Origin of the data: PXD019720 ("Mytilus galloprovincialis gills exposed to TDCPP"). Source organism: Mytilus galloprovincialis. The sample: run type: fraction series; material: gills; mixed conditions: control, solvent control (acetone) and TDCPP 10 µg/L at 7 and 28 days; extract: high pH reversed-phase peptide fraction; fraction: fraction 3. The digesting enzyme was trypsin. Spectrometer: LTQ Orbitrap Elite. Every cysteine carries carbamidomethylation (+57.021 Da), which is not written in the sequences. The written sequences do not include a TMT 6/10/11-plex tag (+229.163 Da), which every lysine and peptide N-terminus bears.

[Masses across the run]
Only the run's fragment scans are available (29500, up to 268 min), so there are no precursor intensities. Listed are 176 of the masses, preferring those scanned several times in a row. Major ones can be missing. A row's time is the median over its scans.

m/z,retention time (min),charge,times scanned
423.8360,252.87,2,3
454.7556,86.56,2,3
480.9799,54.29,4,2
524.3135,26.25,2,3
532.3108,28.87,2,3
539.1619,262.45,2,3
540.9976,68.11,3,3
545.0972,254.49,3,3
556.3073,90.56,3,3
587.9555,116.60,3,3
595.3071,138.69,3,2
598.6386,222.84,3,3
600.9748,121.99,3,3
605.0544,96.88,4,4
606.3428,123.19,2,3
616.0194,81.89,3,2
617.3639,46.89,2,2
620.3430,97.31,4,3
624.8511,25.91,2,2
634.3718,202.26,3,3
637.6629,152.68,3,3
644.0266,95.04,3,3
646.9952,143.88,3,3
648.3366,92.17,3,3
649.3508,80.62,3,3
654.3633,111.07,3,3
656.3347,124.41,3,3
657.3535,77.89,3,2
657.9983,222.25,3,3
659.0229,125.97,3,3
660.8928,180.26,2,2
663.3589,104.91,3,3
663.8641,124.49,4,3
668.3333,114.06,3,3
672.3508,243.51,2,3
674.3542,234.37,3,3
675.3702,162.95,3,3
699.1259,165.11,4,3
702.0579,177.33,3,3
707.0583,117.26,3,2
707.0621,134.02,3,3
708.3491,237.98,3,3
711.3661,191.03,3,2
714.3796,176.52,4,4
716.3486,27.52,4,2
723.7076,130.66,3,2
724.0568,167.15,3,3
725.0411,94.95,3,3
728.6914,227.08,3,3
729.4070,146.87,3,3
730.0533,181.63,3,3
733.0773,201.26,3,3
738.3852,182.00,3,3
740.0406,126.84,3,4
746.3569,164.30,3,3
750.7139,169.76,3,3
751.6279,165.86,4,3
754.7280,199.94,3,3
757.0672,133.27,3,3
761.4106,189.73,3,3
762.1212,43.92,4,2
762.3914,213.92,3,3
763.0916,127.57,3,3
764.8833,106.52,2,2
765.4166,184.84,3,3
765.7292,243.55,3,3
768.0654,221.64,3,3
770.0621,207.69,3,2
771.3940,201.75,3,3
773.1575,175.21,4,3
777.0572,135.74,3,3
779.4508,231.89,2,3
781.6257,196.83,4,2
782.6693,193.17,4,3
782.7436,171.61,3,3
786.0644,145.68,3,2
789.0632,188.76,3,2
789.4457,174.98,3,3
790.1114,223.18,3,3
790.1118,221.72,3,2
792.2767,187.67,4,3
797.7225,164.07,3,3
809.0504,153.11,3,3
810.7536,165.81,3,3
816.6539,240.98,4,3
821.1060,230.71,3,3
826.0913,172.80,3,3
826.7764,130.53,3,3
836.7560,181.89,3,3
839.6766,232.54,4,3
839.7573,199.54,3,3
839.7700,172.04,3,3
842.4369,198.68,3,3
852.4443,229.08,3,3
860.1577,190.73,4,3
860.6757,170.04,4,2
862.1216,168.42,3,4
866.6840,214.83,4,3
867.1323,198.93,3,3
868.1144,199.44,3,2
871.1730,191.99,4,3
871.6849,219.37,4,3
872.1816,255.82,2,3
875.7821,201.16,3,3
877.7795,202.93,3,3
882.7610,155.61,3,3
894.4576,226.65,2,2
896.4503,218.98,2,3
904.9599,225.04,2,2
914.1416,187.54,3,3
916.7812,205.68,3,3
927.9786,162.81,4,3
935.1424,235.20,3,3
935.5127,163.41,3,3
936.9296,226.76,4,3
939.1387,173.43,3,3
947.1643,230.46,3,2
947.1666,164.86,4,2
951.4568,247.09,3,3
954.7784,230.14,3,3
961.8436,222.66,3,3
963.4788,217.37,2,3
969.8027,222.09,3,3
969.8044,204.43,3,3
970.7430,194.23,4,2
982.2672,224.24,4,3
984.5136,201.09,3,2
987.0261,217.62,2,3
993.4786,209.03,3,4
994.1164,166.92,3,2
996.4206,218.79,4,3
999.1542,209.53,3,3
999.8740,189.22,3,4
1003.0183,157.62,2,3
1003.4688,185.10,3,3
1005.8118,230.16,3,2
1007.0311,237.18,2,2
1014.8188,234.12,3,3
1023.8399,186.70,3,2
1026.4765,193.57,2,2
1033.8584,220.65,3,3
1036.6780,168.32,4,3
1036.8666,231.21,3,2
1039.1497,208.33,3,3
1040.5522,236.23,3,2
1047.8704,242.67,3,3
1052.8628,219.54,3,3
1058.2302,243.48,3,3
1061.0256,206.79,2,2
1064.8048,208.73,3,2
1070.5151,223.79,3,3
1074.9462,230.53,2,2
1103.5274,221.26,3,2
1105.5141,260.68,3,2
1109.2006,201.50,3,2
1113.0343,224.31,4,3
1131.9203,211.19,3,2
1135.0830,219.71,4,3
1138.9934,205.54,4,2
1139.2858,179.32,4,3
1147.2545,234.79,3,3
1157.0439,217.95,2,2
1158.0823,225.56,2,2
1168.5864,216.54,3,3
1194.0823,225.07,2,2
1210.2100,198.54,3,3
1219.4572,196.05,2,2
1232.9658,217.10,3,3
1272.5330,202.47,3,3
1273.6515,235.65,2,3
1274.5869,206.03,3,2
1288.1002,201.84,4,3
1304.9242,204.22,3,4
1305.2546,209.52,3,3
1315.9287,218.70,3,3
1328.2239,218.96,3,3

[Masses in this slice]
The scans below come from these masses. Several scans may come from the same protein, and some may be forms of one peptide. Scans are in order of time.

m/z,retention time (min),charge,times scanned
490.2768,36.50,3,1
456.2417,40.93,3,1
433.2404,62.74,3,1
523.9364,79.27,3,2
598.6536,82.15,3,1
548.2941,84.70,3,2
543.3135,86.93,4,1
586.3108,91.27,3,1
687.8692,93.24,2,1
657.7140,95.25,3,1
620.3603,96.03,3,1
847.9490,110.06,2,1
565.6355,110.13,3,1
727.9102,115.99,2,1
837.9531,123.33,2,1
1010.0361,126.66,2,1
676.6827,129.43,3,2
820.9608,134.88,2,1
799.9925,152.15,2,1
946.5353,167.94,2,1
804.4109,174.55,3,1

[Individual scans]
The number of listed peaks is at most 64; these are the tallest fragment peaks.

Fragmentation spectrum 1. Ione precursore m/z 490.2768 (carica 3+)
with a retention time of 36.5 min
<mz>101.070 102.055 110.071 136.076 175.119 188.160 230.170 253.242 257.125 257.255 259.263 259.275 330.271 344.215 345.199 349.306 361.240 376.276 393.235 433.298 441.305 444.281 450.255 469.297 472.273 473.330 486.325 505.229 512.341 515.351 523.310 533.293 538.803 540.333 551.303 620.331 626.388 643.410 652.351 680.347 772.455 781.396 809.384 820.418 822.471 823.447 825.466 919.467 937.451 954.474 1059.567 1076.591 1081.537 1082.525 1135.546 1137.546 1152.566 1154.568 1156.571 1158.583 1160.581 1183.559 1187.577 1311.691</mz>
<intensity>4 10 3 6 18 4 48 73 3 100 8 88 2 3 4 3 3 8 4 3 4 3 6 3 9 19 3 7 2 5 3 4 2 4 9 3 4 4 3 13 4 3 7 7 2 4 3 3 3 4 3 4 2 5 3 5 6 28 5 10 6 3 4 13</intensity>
Ions assigned:
- immonium Q, 101.070
- immonium E, 102.055
- immonium Y, 136.076
- y1, 175.119
- intact tag, 230.170
- b1, 393.235
- b2, 450.255
- y2-NH3, 515.351
- a3, 523.310
- b3-H2O, 533.293
- y7 2+, 538.803
- b3, 551.303
- y3-NH3, 643.410
- a4, 652.351
- b4, 680.347
- y4-NH3, 772.455
- a5, 781.396
- b5, 809.384
- b6, 937.451
- y7-NH3, 1059.567
- y7, 1076.591
Hits: {"YGTEEQKR": "90%"}

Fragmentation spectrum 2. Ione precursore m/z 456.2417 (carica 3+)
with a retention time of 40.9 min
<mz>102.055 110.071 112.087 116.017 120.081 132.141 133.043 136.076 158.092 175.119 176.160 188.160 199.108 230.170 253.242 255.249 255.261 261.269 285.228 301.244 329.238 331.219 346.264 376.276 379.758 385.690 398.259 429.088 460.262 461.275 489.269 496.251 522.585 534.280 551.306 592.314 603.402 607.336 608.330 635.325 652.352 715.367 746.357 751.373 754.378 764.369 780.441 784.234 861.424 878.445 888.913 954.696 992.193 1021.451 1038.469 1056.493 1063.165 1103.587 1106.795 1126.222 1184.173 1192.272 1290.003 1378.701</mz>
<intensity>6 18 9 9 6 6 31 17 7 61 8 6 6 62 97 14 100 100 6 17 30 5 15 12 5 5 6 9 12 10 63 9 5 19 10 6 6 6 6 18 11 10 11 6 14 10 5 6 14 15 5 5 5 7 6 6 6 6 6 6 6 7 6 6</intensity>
Ions assigned:
- immonium E, 102.055
- immonium R-NH3, 112.087
- immonium C(cam), 133.043
- immonium Y, 136.076
- y1-NH3, 158.092
- y1, 175.119
- intact tag, 230.170
- a1, 301.244
- b1, 329.238
- y2, 331.219
- a2, 461.275
- b2, 489.269
- y4-NH3, 534.280
- y4, 551.306
- y5-NH3, 635.325
- y5, 652.352
- b4, 715.367
- y6-NH3, 764.369
- y7-NH3, 861.424
- y7, 878.445
- y8-NH3, 1021.451
- y8, 1038.469
Hits: {"VCPETGYRR": "99%"}

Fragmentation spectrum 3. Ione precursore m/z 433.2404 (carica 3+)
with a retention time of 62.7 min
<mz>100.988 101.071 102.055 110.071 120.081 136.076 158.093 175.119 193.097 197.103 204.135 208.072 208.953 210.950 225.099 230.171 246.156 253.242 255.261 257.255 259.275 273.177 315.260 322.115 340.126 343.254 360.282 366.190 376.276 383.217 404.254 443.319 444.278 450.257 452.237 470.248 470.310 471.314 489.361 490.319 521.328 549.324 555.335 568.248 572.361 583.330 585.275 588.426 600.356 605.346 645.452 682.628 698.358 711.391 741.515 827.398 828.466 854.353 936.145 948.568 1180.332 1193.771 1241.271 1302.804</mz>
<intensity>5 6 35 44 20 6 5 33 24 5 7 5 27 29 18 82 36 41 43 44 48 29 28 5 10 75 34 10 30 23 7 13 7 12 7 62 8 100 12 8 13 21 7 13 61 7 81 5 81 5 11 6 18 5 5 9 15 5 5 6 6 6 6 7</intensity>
Ions assigned:
- immonium Q, 101.071
- immonium E, 102.055
- immonium H, 110.071
- y1-NH3, 158.093
- y1, 175.119
- internal-SH-CO, 197.103
- internal-SH, 225.099
- intact tag, 230.171
- y2, 246.156
- a1, 315.260
- internal-DSH-H2O, 322.115
- internal-DSH, 340.126
- b1, 343.254
- y3-NH3, 366.190
- y3, 383.217
- a2, 443.319
- y4-H2O, 452.237
- y4, 470.248
- b2, 471.314
- y5-NH3, 568.248
- a3, 572.361
- b3-NH3, 583.330
- y5, 585.275
- b3, 600.356
- y6, 698.358
- y7, 827.398
- b5, 828.466
Hits: {"LQELDSHAR": "99%"}

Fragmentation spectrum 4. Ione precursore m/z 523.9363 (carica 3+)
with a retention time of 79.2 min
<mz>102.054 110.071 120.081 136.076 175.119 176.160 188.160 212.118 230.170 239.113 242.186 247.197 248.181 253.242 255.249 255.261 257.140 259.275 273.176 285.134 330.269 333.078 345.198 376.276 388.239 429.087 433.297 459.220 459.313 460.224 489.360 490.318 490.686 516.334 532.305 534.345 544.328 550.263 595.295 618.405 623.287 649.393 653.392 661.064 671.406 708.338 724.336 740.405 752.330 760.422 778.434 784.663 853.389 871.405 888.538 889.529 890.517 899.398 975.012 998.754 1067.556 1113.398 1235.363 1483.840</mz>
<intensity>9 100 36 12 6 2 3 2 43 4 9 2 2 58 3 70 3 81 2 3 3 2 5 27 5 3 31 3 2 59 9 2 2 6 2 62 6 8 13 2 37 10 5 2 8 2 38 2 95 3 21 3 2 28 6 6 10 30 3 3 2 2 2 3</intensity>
Ions assigned:
- immonium E, 102.054
- immonium H, 110.071
- immonium F, 120.081
- immonium Y, 136.076
- intact tag, 230.170
- internal-HT, 239.113
- internal-FH-CO, 257.140
- internal-FH, 285.134
- b1, 345.198
- y1, 376.276
- y2, 433.297
- b2, 460.224
- y3-H2O, 516.334
- y3, 534.345
- a3, 595.295
- b3, 623.287
- y4-H2O, 653.392
- y4, 671.406
- a4, 724.336
- b4, 752.330
- a5, 871.405
- b5, 899.398
Hits: {"DDYEFHTGK": "99%"}

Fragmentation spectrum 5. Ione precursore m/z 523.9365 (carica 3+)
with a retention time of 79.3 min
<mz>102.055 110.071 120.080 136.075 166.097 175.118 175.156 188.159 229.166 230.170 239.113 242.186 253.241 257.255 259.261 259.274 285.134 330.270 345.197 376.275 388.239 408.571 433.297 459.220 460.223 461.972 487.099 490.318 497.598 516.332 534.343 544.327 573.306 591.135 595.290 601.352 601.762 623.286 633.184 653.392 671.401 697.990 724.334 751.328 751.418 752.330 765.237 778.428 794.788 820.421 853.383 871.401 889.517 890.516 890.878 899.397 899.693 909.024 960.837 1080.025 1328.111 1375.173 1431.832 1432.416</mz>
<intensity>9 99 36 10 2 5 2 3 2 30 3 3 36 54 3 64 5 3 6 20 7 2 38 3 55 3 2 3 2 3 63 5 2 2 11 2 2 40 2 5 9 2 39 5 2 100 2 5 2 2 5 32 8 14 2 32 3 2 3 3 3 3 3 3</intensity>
Same precursor as scan 4 and at about the same time. Shared peaks include scan 4's b2, b3, b4, b5, y1, y2, y3 and y4.
Ions assigned:
- immonium E, 102.055
- immonium H, 110.071
- immonium F, 120.080
- immonium Y, 136.075
- intact tag, 230.170
- internal-HT, 239.113
- internal-FH, 285.134
- b1, 345.197
- y1, 376.275
- y2, 433.297
- b2, 460.223
- y3-H2O, 516.332
- y3, 534.343
- a3, 595.290
- b3, 623.286
- y4-H2O, 653.392
- y4, 671.401
- a4, 724.334
- b4, 752.330
- a5, 871.401
- b5, 899.397
Hits: {"DDYEFHTGK": "99%"}

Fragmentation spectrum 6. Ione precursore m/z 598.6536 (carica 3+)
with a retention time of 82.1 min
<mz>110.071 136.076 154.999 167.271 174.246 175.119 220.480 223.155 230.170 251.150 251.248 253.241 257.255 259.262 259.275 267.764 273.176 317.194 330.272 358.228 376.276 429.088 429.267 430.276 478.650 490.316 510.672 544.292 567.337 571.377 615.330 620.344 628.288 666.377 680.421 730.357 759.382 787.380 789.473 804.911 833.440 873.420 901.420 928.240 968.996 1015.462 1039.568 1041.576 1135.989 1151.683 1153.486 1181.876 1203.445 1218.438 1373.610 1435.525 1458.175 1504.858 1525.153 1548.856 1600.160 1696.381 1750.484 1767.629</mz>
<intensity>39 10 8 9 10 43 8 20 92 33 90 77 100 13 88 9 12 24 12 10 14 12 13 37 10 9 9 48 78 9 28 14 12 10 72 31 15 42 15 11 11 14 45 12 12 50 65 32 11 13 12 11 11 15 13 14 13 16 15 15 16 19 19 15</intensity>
Ions assigned:
- immonium H, 110.071
- y1, 175.119
- intact tag, 230.170
- y3, 317.194
- b1, 358.228
- b2, 429.267
- y4, 430.276
- b3, 544.292
- y5, 567.337
- b4, 615.330
- y6, 680.421
- b5, 730.357
- a6, 759.382
- b6, 787.380
- a7, 873.420
- b7, 901.420
- b8, 1015.462
Hits: {"QADADGNNVLHIAAR": "99%"}

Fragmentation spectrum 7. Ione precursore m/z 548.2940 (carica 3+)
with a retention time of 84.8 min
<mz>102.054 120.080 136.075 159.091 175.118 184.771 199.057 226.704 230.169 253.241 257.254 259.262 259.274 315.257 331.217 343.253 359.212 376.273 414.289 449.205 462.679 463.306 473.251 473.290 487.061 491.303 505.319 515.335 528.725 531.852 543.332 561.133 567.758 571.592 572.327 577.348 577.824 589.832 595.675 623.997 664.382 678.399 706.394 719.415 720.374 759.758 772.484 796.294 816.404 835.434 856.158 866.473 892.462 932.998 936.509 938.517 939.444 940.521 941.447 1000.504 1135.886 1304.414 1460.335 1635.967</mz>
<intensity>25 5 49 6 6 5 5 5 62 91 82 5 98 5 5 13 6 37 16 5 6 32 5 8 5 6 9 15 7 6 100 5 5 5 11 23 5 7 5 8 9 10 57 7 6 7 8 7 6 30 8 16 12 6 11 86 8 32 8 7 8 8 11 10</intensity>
Ions assigned:
- immonium E, 102.054
- immonium Y, 136.075
- intact tag, 230.169
- a1, 315.257
- b1, 343.253
- y1, 376.273
- b2, 414.289
- y2, 463.306
- a3, 515.335
- b3, 543.332
- y3, 577.348
- y4, 664.382
- a4, 678.399
- b4, 706.394
- b5, 835.434
- b6, 892.462
Hits: {"LAEYEGSSNSK": "99%"}

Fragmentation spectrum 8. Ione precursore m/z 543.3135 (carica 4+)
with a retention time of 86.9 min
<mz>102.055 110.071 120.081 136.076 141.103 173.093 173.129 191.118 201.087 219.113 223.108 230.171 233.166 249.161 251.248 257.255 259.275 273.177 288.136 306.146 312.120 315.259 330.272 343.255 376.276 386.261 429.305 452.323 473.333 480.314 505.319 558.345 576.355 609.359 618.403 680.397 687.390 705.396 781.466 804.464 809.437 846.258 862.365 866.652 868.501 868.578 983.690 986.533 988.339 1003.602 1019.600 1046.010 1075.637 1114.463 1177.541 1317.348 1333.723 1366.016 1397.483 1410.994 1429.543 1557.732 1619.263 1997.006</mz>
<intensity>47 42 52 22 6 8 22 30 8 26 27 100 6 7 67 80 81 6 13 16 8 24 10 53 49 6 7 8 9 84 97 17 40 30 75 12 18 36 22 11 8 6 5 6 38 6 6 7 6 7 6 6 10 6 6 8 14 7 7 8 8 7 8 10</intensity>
Ions assigned:
- immonium E, 102.055
- immonium H, 110.071
- intact tag, 230.171
- a1, 315.259
- b1, 343.255
- y1, 376.276
- a2, 452.323
- b2, 480.314
- y2, 505.319
- y3-H2O, 558.345
- y3, 576.355
- b3, 609.359
- b4, 680.397
- y4-H2O, 687.390
- y4, 705.396
- y5, 804.464
- b5, 809.437
Hits: {"IHEAEEAKVEAEK": "99%"}

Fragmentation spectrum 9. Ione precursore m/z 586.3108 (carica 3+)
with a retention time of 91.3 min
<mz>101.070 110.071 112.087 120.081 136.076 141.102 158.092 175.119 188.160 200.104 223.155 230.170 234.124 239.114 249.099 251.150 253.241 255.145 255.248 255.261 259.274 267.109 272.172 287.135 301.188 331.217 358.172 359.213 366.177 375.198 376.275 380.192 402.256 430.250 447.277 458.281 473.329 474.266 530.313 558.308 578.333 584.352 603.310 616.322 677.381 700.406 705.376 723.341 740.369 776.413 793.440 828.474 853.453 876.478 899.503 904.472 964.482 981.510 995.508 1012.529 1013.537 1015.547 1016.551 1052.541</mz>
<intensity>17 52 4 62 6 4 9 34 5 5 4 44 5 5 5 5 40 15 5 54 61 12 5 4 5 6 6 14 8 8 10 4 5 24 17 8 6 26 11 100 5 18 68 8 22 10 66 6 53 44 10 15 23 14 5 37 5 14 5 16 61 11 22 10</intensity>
Ions assigned:
- immonium Q, 101.070
- immonium H, 110.071
- immonium R-NH3, 112.087
- immonium F, 120.081
- y1-NH3, 158.092
- y1, 175.119
- internal-AQ, 200.104
- internal-LH-CO, 223.155
- intact tag, 230.170
- internal-HE-CO, 239.114
- internal-HE-H2O, 249.099
- internal-LH, 251.150
- internal-HE, 267.109
- y2-NH3, 287.135
- a1, 331.217
- y3-NH3, 358.172
- b1, 359.213
- internal-HEV, 366.177
- y3, 375.198
- internal-LHE, 380.192
- a2, 402.256
- b2, 430.250
- y4, 474.266
- a3, 530.313
- b3, 558.308
- y5, 603.310
- a4, 677.381
- b4, 705.376
- y6-NH3, 723.341
- y6, 740.369
- b5, 776.413
- y7, 853.453
- a6, 876.478
- b6, 904.472
- y8-NH3, 964.482
- y8, 981.510
- y9, 1052.541
Hits: {"EAQFAQLHEVAER": "99%"}

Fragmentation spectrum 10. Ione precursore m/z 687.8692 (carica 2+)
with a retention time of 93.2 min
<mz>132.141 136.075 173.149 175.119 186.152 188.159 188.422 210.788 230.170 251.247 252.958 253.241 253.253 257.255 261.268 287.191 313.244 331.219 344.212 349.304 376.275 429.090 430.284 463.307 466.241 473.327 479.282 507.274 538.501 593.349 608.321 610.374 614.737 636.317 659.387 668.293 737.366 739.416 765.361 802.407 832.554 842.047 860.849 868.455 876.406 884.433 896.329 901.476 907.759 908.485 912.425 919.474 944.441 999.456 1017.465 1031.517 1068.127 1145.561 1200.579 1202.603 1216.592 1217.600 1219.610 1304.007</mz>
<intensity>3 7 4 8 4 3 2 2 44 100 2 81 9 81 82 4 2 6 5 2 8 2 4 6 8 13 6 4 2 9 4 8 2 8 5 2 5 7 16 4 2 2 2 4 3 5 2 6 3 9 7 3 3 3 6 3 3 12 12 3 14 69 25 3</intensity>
Ions assigned:
- immonium Y, 136.075
- intact tag, 230.170
- b1, 287.191
- b2, 344.212
- y1, 376.275
- y2, 463.307
- a3, 479.282
- b3, 507.274
- y3-NH3, 593.349
- a4, 608.321
- y3, 610.374
- b4, 636.317
- a5, 737.366
- y4, 739.416
- b5, 765.361
- y5, 868.455
- a6, 884.433
- b6, 912.425
- b7, 999.456
- y6, 1031.517
Hits: {"GGYEEFSK": "90%"}
Probably co-isolated: TVYISDYQR/2 at m/z 687.37, with y1 175.119, b2 430.284, y3 466.241, y5 668.293, b6 908.485, y7 944.441

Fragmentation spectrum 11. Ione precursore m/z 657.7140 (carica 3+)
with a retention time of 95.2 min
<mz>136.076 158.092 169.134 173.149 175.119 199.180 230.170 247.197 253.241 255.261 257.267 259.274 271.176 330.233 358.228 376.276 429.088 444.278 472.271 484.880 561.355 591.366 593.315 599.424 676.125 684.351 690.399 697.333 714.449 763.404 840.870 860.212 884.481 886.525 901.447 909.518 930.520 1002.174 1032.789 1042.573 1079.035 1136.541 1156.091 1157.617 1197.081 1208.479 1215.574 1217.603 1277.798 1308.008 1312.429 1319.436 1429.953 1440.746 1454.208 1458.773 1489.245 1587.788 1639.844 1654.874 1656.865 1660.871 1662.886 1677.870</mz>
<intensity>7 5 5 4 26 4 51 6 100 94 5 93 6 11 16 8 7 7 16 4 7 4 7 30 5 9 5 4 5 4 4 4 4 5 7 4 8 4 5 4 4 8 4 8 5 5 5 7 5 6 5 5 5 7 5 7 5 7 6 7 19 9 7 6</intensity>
Ions assigned:
- y1-NH3, 158.092
- y1, 175.119
- intact tag, 230.170
- y2-NH3, 271.176
- a1, 330.233
- b1, 358.228
- a2, 444.278
- b2, 472.271
- y5, 599.424
- b4, 684.351
- y6, 714.449
- y8, 930.520
Hits: {"QNPDKSEDVVLIR": "99%"}

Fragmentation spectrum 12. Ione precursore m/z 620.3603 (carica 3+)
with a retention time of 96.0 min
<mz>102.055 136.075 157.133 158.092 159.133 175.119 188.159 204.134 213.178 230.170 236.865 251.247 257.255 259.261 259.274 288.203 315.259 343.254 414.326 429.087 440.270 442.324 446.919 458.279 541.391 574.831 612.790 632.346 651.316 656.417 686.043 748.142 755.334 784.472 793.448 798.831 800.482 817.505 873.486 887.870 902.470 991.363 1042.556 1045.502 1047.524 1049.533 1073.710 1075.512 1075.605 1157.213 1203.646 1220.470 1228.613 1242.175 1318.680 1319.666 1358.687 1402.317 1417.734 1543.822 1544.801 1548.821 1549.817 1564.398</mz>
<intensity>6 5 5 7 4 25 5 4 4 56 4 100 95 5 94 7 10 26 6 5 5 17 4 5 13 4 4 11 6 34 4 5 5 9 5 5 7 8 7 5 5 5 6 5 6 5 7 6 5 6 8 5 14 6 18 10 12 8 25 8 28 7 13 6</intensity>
Ions assigned:
- immonium E, 102.055
- y1-NH3, 158.092
- y1, 175.119
- intact tag, 230.170
- a1, 315.259
- b1, 343.254
- a2, 414.326
- b2, 442.324
- b3, 541.391
- b4, 656.417
- b5, 784.472
- b10 2+, 793.448
- y5-NH3, 800.482
- y5, 817.505
- b7, 1042.556
- y7, 1075.605
- y8, 1203.646
- b9, 1228.613
- y9, 1318.680
- y10, 1417.734
Hits: {"LVVDQEEADKVR": "99%"}

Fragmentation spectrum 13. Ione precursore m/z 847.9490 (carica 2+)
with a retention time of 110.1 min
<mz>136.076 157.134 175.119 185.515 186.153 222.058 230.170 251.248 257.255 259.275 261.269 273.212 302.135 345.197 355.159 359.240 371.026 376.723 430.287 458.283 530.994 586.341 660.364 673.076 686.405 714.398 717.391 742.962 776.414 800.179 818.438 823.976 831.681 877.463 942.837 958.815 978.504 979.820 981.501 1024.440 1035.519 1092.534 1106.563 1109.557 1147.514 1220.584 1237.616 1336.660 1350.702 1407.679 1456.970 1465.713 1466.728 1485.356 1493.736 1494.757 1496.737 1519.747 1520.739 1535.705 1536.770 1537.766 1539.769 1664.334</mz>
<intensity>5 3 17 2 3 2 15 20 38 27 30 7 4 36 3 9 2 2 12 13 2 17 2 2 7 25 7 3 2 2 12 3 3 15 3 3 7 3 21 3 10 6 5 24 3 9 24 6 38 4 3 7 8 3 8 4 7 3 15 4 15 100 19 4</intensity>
Ions assigned:
- immonium Y, 136.076
- y1, 175.119
- intact tag, 230.170
- internal-ATE, 302.135
- b1, 345.197
- y3, 359.240
- a2, 430.287
- b2, 458.283
- b3, 586.341
- y6, 660.364
- a4, 686.405
- b4, 714.398
- y7, 717.391
- y8, 818.438
- b5, 877.463
- b6, 978.504
- y9, 981.501
- y10-NH3, 1092.534
- b8, 1106.563
- y10, 1109.557
- y11-NH3, 1220.584
- y11, 1237.616
- b10, 1336.660
- y12, 1350.702
Hits: {"DIQQYTGATEAIR": "99%"}

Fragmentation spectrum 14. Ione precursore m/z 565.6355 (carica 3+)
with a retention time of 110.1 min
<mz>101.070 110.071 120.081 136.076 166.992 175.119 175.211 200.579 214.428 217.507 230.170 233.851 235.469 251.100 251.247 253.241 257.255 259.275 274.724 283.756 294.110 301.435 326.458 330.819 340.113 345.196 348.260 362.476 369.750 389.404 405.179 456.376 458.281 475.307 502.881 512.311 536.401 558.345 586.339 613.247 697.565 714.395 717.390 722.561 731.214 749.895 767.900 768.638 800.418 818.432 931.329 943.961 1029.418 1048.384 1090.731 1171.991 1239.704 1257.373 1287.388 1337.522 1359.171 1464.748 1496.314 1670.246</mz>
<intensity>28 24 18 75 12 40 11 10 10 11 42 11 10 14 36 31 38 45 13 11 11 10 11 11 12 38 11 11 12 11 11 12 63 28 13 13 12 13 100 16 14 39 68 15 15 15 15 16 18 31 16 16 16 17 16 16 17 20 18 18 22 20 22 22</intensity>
The same neutral mass as scan 13, at another charge and at about the same time. Shared peaks include scan 13's b1, b2, b3, b4, y1, y7 and y8.
Ions assigned:
- immonium Q, 101.070
- immonium Y, 136.076
- y1, 175.119
- intact tag, 230.170
- b1, 345.196
- b2, 458.281
- a3, 558.345
- b3, 586.339
- b4, 714.395
- y7, 717.390
- y8-H2O, 800.418
- y8, 818.432
Hits: {"DIQQYTGATEAIR": "99%"}

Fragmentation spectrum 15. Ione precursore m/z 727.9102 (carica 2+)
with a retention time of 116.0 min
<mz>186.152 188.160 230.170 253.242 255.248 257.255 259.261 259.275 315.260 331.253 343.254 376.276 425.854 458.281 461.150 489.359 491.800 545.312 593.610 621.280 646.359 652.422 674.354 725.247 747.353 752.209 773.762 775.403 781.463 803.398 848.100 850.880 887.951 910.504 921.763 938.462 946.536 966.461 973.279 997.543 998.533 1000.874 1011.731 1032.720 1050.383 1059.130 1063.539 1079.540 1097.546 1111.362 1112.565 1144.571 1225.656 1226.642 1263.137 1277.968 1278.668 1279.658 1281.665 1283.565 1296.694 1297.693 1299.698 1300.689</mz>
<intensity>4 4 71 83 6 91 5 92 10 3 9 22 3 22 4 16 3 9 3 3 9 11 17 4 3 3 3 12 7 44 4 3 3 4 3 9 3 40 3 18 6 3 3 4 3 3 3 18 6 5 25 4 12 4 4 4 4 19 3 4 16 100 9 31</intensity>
Ions assigned:
- intact tag, 230.170
- a1, 315.260
- b1, 343.254
- y1, 376.276
- b2, 458.281
- internal-DSEE, 461.150
- y2, 489.359
- b3, 545.312
- a4, 646.359
- y3, 652.422
- b4, 674.354
- a5, 775.403
- y4, 781.463
- b5, 803.398
- y5, 910.504
- a6, 938.462
- b6, 966.461
- y6, 997.543
- b7, 1079.540
- y7, 1112.565
Hits: {"IDSEEYLK": "99%"}

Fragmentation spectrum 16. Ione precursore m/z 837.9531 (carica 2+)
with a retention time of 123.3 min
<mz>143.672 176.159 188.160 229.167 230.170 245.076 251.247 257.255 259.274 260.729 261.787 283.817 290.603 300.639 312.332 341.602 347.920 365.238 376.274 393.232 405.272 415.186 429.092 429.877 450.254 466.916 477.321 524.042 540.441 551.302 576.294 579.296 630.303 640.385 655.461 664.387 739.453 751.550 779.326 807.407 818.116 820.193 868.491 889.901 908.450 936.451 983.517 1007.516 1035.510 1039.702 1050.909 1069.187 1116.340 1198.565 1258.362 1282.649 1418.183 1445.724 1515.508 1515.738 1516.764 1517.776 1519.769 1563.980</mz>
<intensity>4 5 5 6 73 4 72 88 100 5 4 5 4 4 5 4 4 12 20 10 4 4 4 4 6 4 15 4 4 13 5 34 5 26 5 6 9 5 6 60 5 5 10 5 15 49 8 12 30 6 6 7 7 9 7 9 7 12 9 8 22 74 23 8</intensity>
Ions assigned:
- intact tag, 230.170
- a1, 365.238
- y1, 376.274
- b1, 393.232
- b2, 450.254
- y2, 477.321
- a3, 551.302
- b3, 579.296
- y3, 640.385
- y4, 739.453
- b5, 807.407
- y5, 868.491
- a6, 908.450
- b6, 936.451
- y6, 983.517
- a7, 1007.516
- b7, 1035.510
- b8, 1198.565
Hits: {"YGEIDEVYTK": "99%"}

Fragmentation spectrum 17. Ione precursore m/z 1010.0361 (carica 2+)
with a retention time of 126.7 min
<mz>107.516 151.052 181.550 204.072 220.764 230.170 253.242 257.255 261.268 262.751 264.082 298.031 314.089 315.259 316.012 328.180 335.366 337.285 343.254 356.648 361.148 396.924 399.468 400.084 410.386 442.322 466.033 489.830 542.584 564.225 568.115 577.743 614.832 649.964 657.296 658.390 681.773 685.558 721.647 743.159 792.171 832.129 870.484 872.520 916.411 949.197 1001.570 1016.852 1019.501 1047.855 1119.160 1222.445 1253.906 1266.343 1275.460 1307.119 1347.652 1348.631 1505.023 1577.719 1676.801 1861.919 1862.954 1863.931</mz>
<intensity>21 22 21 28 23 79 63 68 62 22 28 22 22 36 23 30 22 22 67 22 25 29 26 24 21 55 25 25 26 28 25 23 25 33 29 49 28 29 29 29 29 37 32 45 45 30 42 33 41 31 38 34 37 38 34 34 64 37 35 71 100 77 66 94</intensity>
Ions assigned:
- intact tag, 230.170
- a1, 315.259
- b1, 343.254
- b2, 442.322
- y6, 658.390
- b6, 872.520
- b7, 1001.570
- y12, 1347.652
- y14, 1577.719
- y15, 1676.801
Hits: {"LVTETVEACEPTSVVR": "90%"}

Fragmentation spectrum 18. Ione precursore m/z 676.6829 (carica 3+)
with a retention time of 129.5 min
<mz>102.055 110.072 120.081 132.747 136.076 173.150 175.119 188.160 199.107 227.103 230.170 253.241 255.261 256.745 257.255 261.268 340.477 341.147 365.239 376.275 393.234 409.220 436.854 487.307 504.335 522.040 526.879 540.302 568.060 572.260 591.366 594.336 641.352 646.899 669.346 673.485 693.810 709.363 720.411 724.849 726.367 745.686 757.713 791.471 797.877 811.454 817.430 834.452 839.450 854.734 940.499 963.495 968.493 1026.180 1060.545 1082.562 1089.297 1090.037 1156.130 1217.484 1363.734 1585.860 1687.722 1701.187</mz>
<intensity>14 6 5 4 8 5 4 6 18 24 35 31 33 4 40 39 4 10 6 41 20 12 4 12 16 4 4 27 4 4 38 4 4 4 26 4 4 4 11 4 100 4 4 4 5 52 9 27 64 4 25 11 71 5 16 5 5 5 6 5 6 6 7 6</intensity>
Ions assigned:
- immonium E, 102.055
- immonium F, 120.081
- immonium Y, 136.076
- internal-EP-CO, 199.107
- internal-EP, 227.103
- intact tag, 230.170
- internal-PEN, 341.147
- a1, 365.239
- y1, 376.275
- b1, 393.234
- y5-NH3 2+, 409.220
- y2-NH3, 487.307
- y2, 504.335
- b2, 540.302
- y3, 591.366
- a3, 641.352
- b3, 669.346
- y4, 720.411
- b4, 726.367
- a5, 811.454
- y5-NH3, 817.430
- y5, 834.452
- b5, 839.450
- a6, 940.499
- y6, 963.495
- b6, 968.493
- y7, 1060.545
Hits: {"YFEGLEPENESQK": "99%"}

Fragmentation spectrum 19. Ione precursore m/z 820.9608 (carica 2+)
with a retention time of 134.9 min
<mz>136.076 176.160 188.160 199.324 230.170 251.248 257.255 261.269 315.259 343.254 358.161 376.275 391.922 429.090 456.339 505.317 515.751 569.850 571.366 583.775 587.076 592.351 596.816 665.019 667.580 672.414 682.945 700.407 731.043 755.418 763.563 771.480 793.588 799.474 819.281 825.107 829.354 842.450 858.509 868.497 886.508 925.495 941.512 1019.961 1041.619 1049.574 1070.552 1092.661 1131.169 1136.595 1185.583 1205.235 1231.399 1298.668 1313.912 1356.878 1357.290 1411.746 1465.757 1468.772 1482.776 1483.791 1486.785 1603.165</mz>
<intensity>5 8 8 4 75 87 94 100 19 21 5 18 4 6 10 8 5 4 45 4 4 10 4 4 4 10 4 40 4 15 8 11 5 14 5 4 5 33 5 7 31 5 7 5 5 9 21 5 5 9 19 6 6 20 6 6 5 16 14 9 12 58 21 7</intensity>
Ions assigned:
- immonium Y, 136.076
- intact tag, 230.170
- a1, 315.259
- b1, 343.254
- internal-LDE, 358.161
- y1, 376.275
- b2, 456.339
- y2, 505.317
- b3, 571.366
- y3, 592.351
- a4, 672.414
- b4, 700.407
- y4, 755.418
- a5, 771.480
- b5, 799.474
- y5, 842.450
- a6, 858.509
- b6-H2O, 868.497
- b6, 886.508
- y6, 941.512
- b7, 1049.574
- y7, 1070.552
- b8, 1136.595
- y8, 1185.583
- y9, 1298.668
Hits: {"LLDEVSYSEK": "99%"}

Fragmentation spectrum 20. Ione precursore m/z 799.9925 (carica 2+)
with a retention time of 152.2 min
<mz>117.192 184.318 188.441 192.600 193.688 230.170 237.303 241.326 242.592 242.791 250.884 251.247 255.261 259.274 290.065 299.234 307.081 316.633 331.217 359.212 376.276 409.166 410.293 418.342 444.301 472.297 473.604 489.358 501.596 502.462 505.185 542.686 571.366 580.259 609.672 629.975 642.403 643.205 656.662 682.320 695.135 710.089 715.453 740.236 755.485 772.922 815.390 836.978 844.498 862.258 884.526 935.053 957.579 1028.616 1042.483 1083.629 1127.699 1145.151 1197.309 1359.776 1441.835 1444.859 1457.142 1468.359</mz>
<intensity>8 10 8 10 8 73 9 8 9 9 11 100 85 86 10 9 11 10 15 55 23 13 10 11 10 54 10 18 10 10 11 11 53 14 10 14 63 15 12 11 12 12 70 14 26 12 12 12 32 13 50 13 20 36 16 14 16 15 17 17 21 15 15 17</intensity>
Ions assigned:
- intact tag, 230.170
- a1, 331.217
- b1, 359.212
- y1, 376.276
- a2, 444.301
- b2, 472.297
- y2, 489.358
- b3, 571.366
- b4, 642.403
- y4, 715.453
- b5, 755.485
- y5, 844.498
- b6, 884.526
- y6, 957.579
- y7, 1028.616
Hits: {"ELVALEPELK": "99%"}

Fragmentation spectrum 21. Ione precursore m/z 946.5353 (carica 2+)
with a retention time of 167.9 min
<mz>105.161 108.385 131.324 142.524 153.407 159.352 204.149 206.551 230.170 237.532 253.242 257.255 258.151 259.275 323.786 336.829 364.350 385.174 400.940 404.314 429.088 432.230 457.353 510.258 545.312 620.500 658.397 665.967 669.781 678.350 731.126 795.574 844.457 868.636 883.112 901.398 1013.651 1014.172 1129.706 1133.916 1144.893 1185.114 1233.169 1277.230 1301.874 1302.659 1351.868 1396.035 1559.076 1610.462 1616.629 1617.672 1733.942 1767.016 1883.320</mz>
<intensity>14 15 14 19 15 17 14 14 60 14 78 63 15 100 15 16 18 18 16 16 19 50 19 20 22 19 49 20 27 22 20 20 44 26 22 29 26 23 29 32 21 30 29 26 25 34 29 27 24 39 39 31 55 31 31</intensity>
Ions assigned:
- intact tag, 230.170
- b2, 432.230
- b3, 545.312
- b4, 658.397
- b6, 844.457
- b10, 1302.659
Hits: {"SDLLADETLDTKL": "90%"}

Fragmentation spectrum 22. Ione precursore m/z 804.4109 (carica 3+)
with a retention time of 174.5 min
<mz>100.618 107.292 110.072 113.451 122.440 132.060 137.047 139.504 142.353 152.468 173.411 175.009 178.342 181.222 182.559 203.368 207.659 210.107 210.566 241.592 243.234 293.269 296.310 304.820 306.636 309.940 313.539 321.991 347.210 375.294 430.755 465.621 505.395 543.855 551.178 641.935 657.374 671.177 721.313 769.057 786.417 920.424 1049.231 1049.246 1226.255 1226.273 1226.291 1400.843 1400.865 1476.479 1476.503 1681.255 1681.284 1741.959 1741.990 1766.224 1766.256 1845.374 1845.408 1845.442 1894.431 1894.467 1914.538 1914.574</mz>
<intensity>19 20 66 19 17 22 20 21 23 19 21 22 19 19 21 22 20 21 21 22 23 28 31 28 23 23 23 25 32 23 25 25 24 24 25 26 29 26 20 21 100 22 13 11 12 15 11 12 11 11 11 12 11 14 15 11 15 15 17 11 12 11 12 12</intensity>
Ions assigned:
- immonium H, 110.072
- b4, 657.374
- b5, 786.417
- y8, 920.424
Hits: {"LANEEHIVENIVSNEMANR": "60%"}

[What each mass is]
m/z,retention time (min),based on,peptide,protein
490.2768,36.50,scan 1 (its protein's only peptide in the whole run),YGTEEQKR,Acyl-CoA dehydrogenase family member 10 (A0A8B6H501) (rests on one peptide)
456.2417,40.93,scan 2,VCPETGYRR,Uncharacterized protein (A0A8B6GZK4)
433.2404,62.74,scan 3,LQELDSHAR,Pyridoxal-dependent decarboxylase domain-containing protein 1 (A0A8B6GC89)
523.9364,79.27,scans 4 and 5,DDYEFHTGK,Leucyl aminopeptidase (A0A8B6EFR5)
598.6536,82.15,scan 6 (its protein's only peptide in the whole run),QADADGNNVLHIAAR,Palmitoyltransferase (A0A8B6BLW1) (rests on one peptide)
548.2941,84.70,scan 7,LAEYEGSSNSK,Uncharacterized protein (A0A8B6GZK4)
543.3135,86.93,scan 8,IHEAEEAKVEAEK,Poly [ADP-ribose] polymerase (A0A8B6H7E1)
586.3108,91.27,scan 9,EAQFAQLHEVAER,"Dynein heavy chain, axonemal (A0A8B6E1I1)"
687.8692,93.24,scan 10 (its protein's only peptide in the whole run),GGYEEFSK,Serine/threonine/tyrosine-interacting-like protein 1 (A0A8B6C3Y7) (rests on one peptide)
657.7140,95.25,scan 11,QNPDKSEDVVLIR,"Dynein heavy chain, axonemal (A0A8B6E1I1)"
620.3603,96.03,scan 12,LVVDQEEADKVR,"Dynein heavy chain, axonemal (A0A8B6E1I1)"
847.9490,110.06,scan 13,DIQQYTGATEAIR,CYRIA/CYRIB Rac1 binding domain-containing protein (A0A8B6FTK4)
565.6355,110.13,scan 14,DIQQYTGATEAIR,CYRIA/CYRIB Rac1 binding domain-containing protein (A0A8B6FTK4)
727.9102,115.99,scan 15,IDSEEYLK,Poly [ADP-ribose] polymerase (A0A8B6CYA7)
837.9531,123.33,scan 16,YGEIDEVYTK,Leucyl aminopeptidase (A0A8B6EFR5)
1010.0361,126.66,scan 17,LVTETVEACEPTSVVR,"3'(2'),5'-bisphosphate nucleotidase 1 (A0A8B6HIA5)"
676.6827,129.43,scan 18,YFEGLEPENESQK,Poly [ADP-ribose] polymerase (A0A8B6CYA7)
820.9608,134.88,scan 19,LLDEVSYSEK,Poly [ADP-ribose] polymerase (A0A8B6H7E1)
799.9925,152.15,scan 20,ELVALEPELK,"Dynein heavy chain, axonemal (A0A8B6E1I1)"
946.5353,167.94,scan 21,SDLLADETLDTKL,"3'(2'),5'-bisphosphate nucleotidase 1 (A0A8B6HIA5)"
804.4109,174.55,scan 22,LANEEHIVENIVSNEMANR (uncertain),"CYRIA/CYRIB Rac1 binding domain-containing protein (A0A8B6FTK4), if the peptide is right"

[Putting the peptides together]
- Scans 2 and 7: 2 peptides of Uncharacterized protein (MGAL_10B029697, A0A8B6GZK4). These scans cover residues 272-282 and 318-326 of its 434 residues.
- Scans 4, 5 and 16: 2 peptides of Leucyl aminopeptidase (MGAL_10B063438, A0A8B6EFR5). These scans cover residues 48-57 and 430-438 of its 518 residues.
- Scans 8 and 19: 2 peptides of Poly [ADP-ribose] polymerase (MGAL_10B060270, A0A8B6H7E1). These scans cover residues 377-386 and 561-573 of its 578 residues.
- Scans 9, 11, 12 and 20: 4 peptides of Dynein heavy chain, axonemal (MGAL_10B071738, A0A8B6E1I1). These scans cover residues 364-376, 1692-1704, 2719-2728 and 2741-2752 of its 4170 residues.
- Scans 15 and 18: 2 peptides of Poly [ADP-ribose] polymerase (MGAL_10B032600, A0A8B6CYA7). These scans cover residues 607-619 and 1458-1465 of its 1988 residues.
- Scans 17 and 21: 2 peptides of 3'(2'),5'-bisphosphate nucleotidase 1 (MGAL_10B044150, A0A8B6HIA5). These scans cover residues 91-106 and 242-254 of its 254 residues.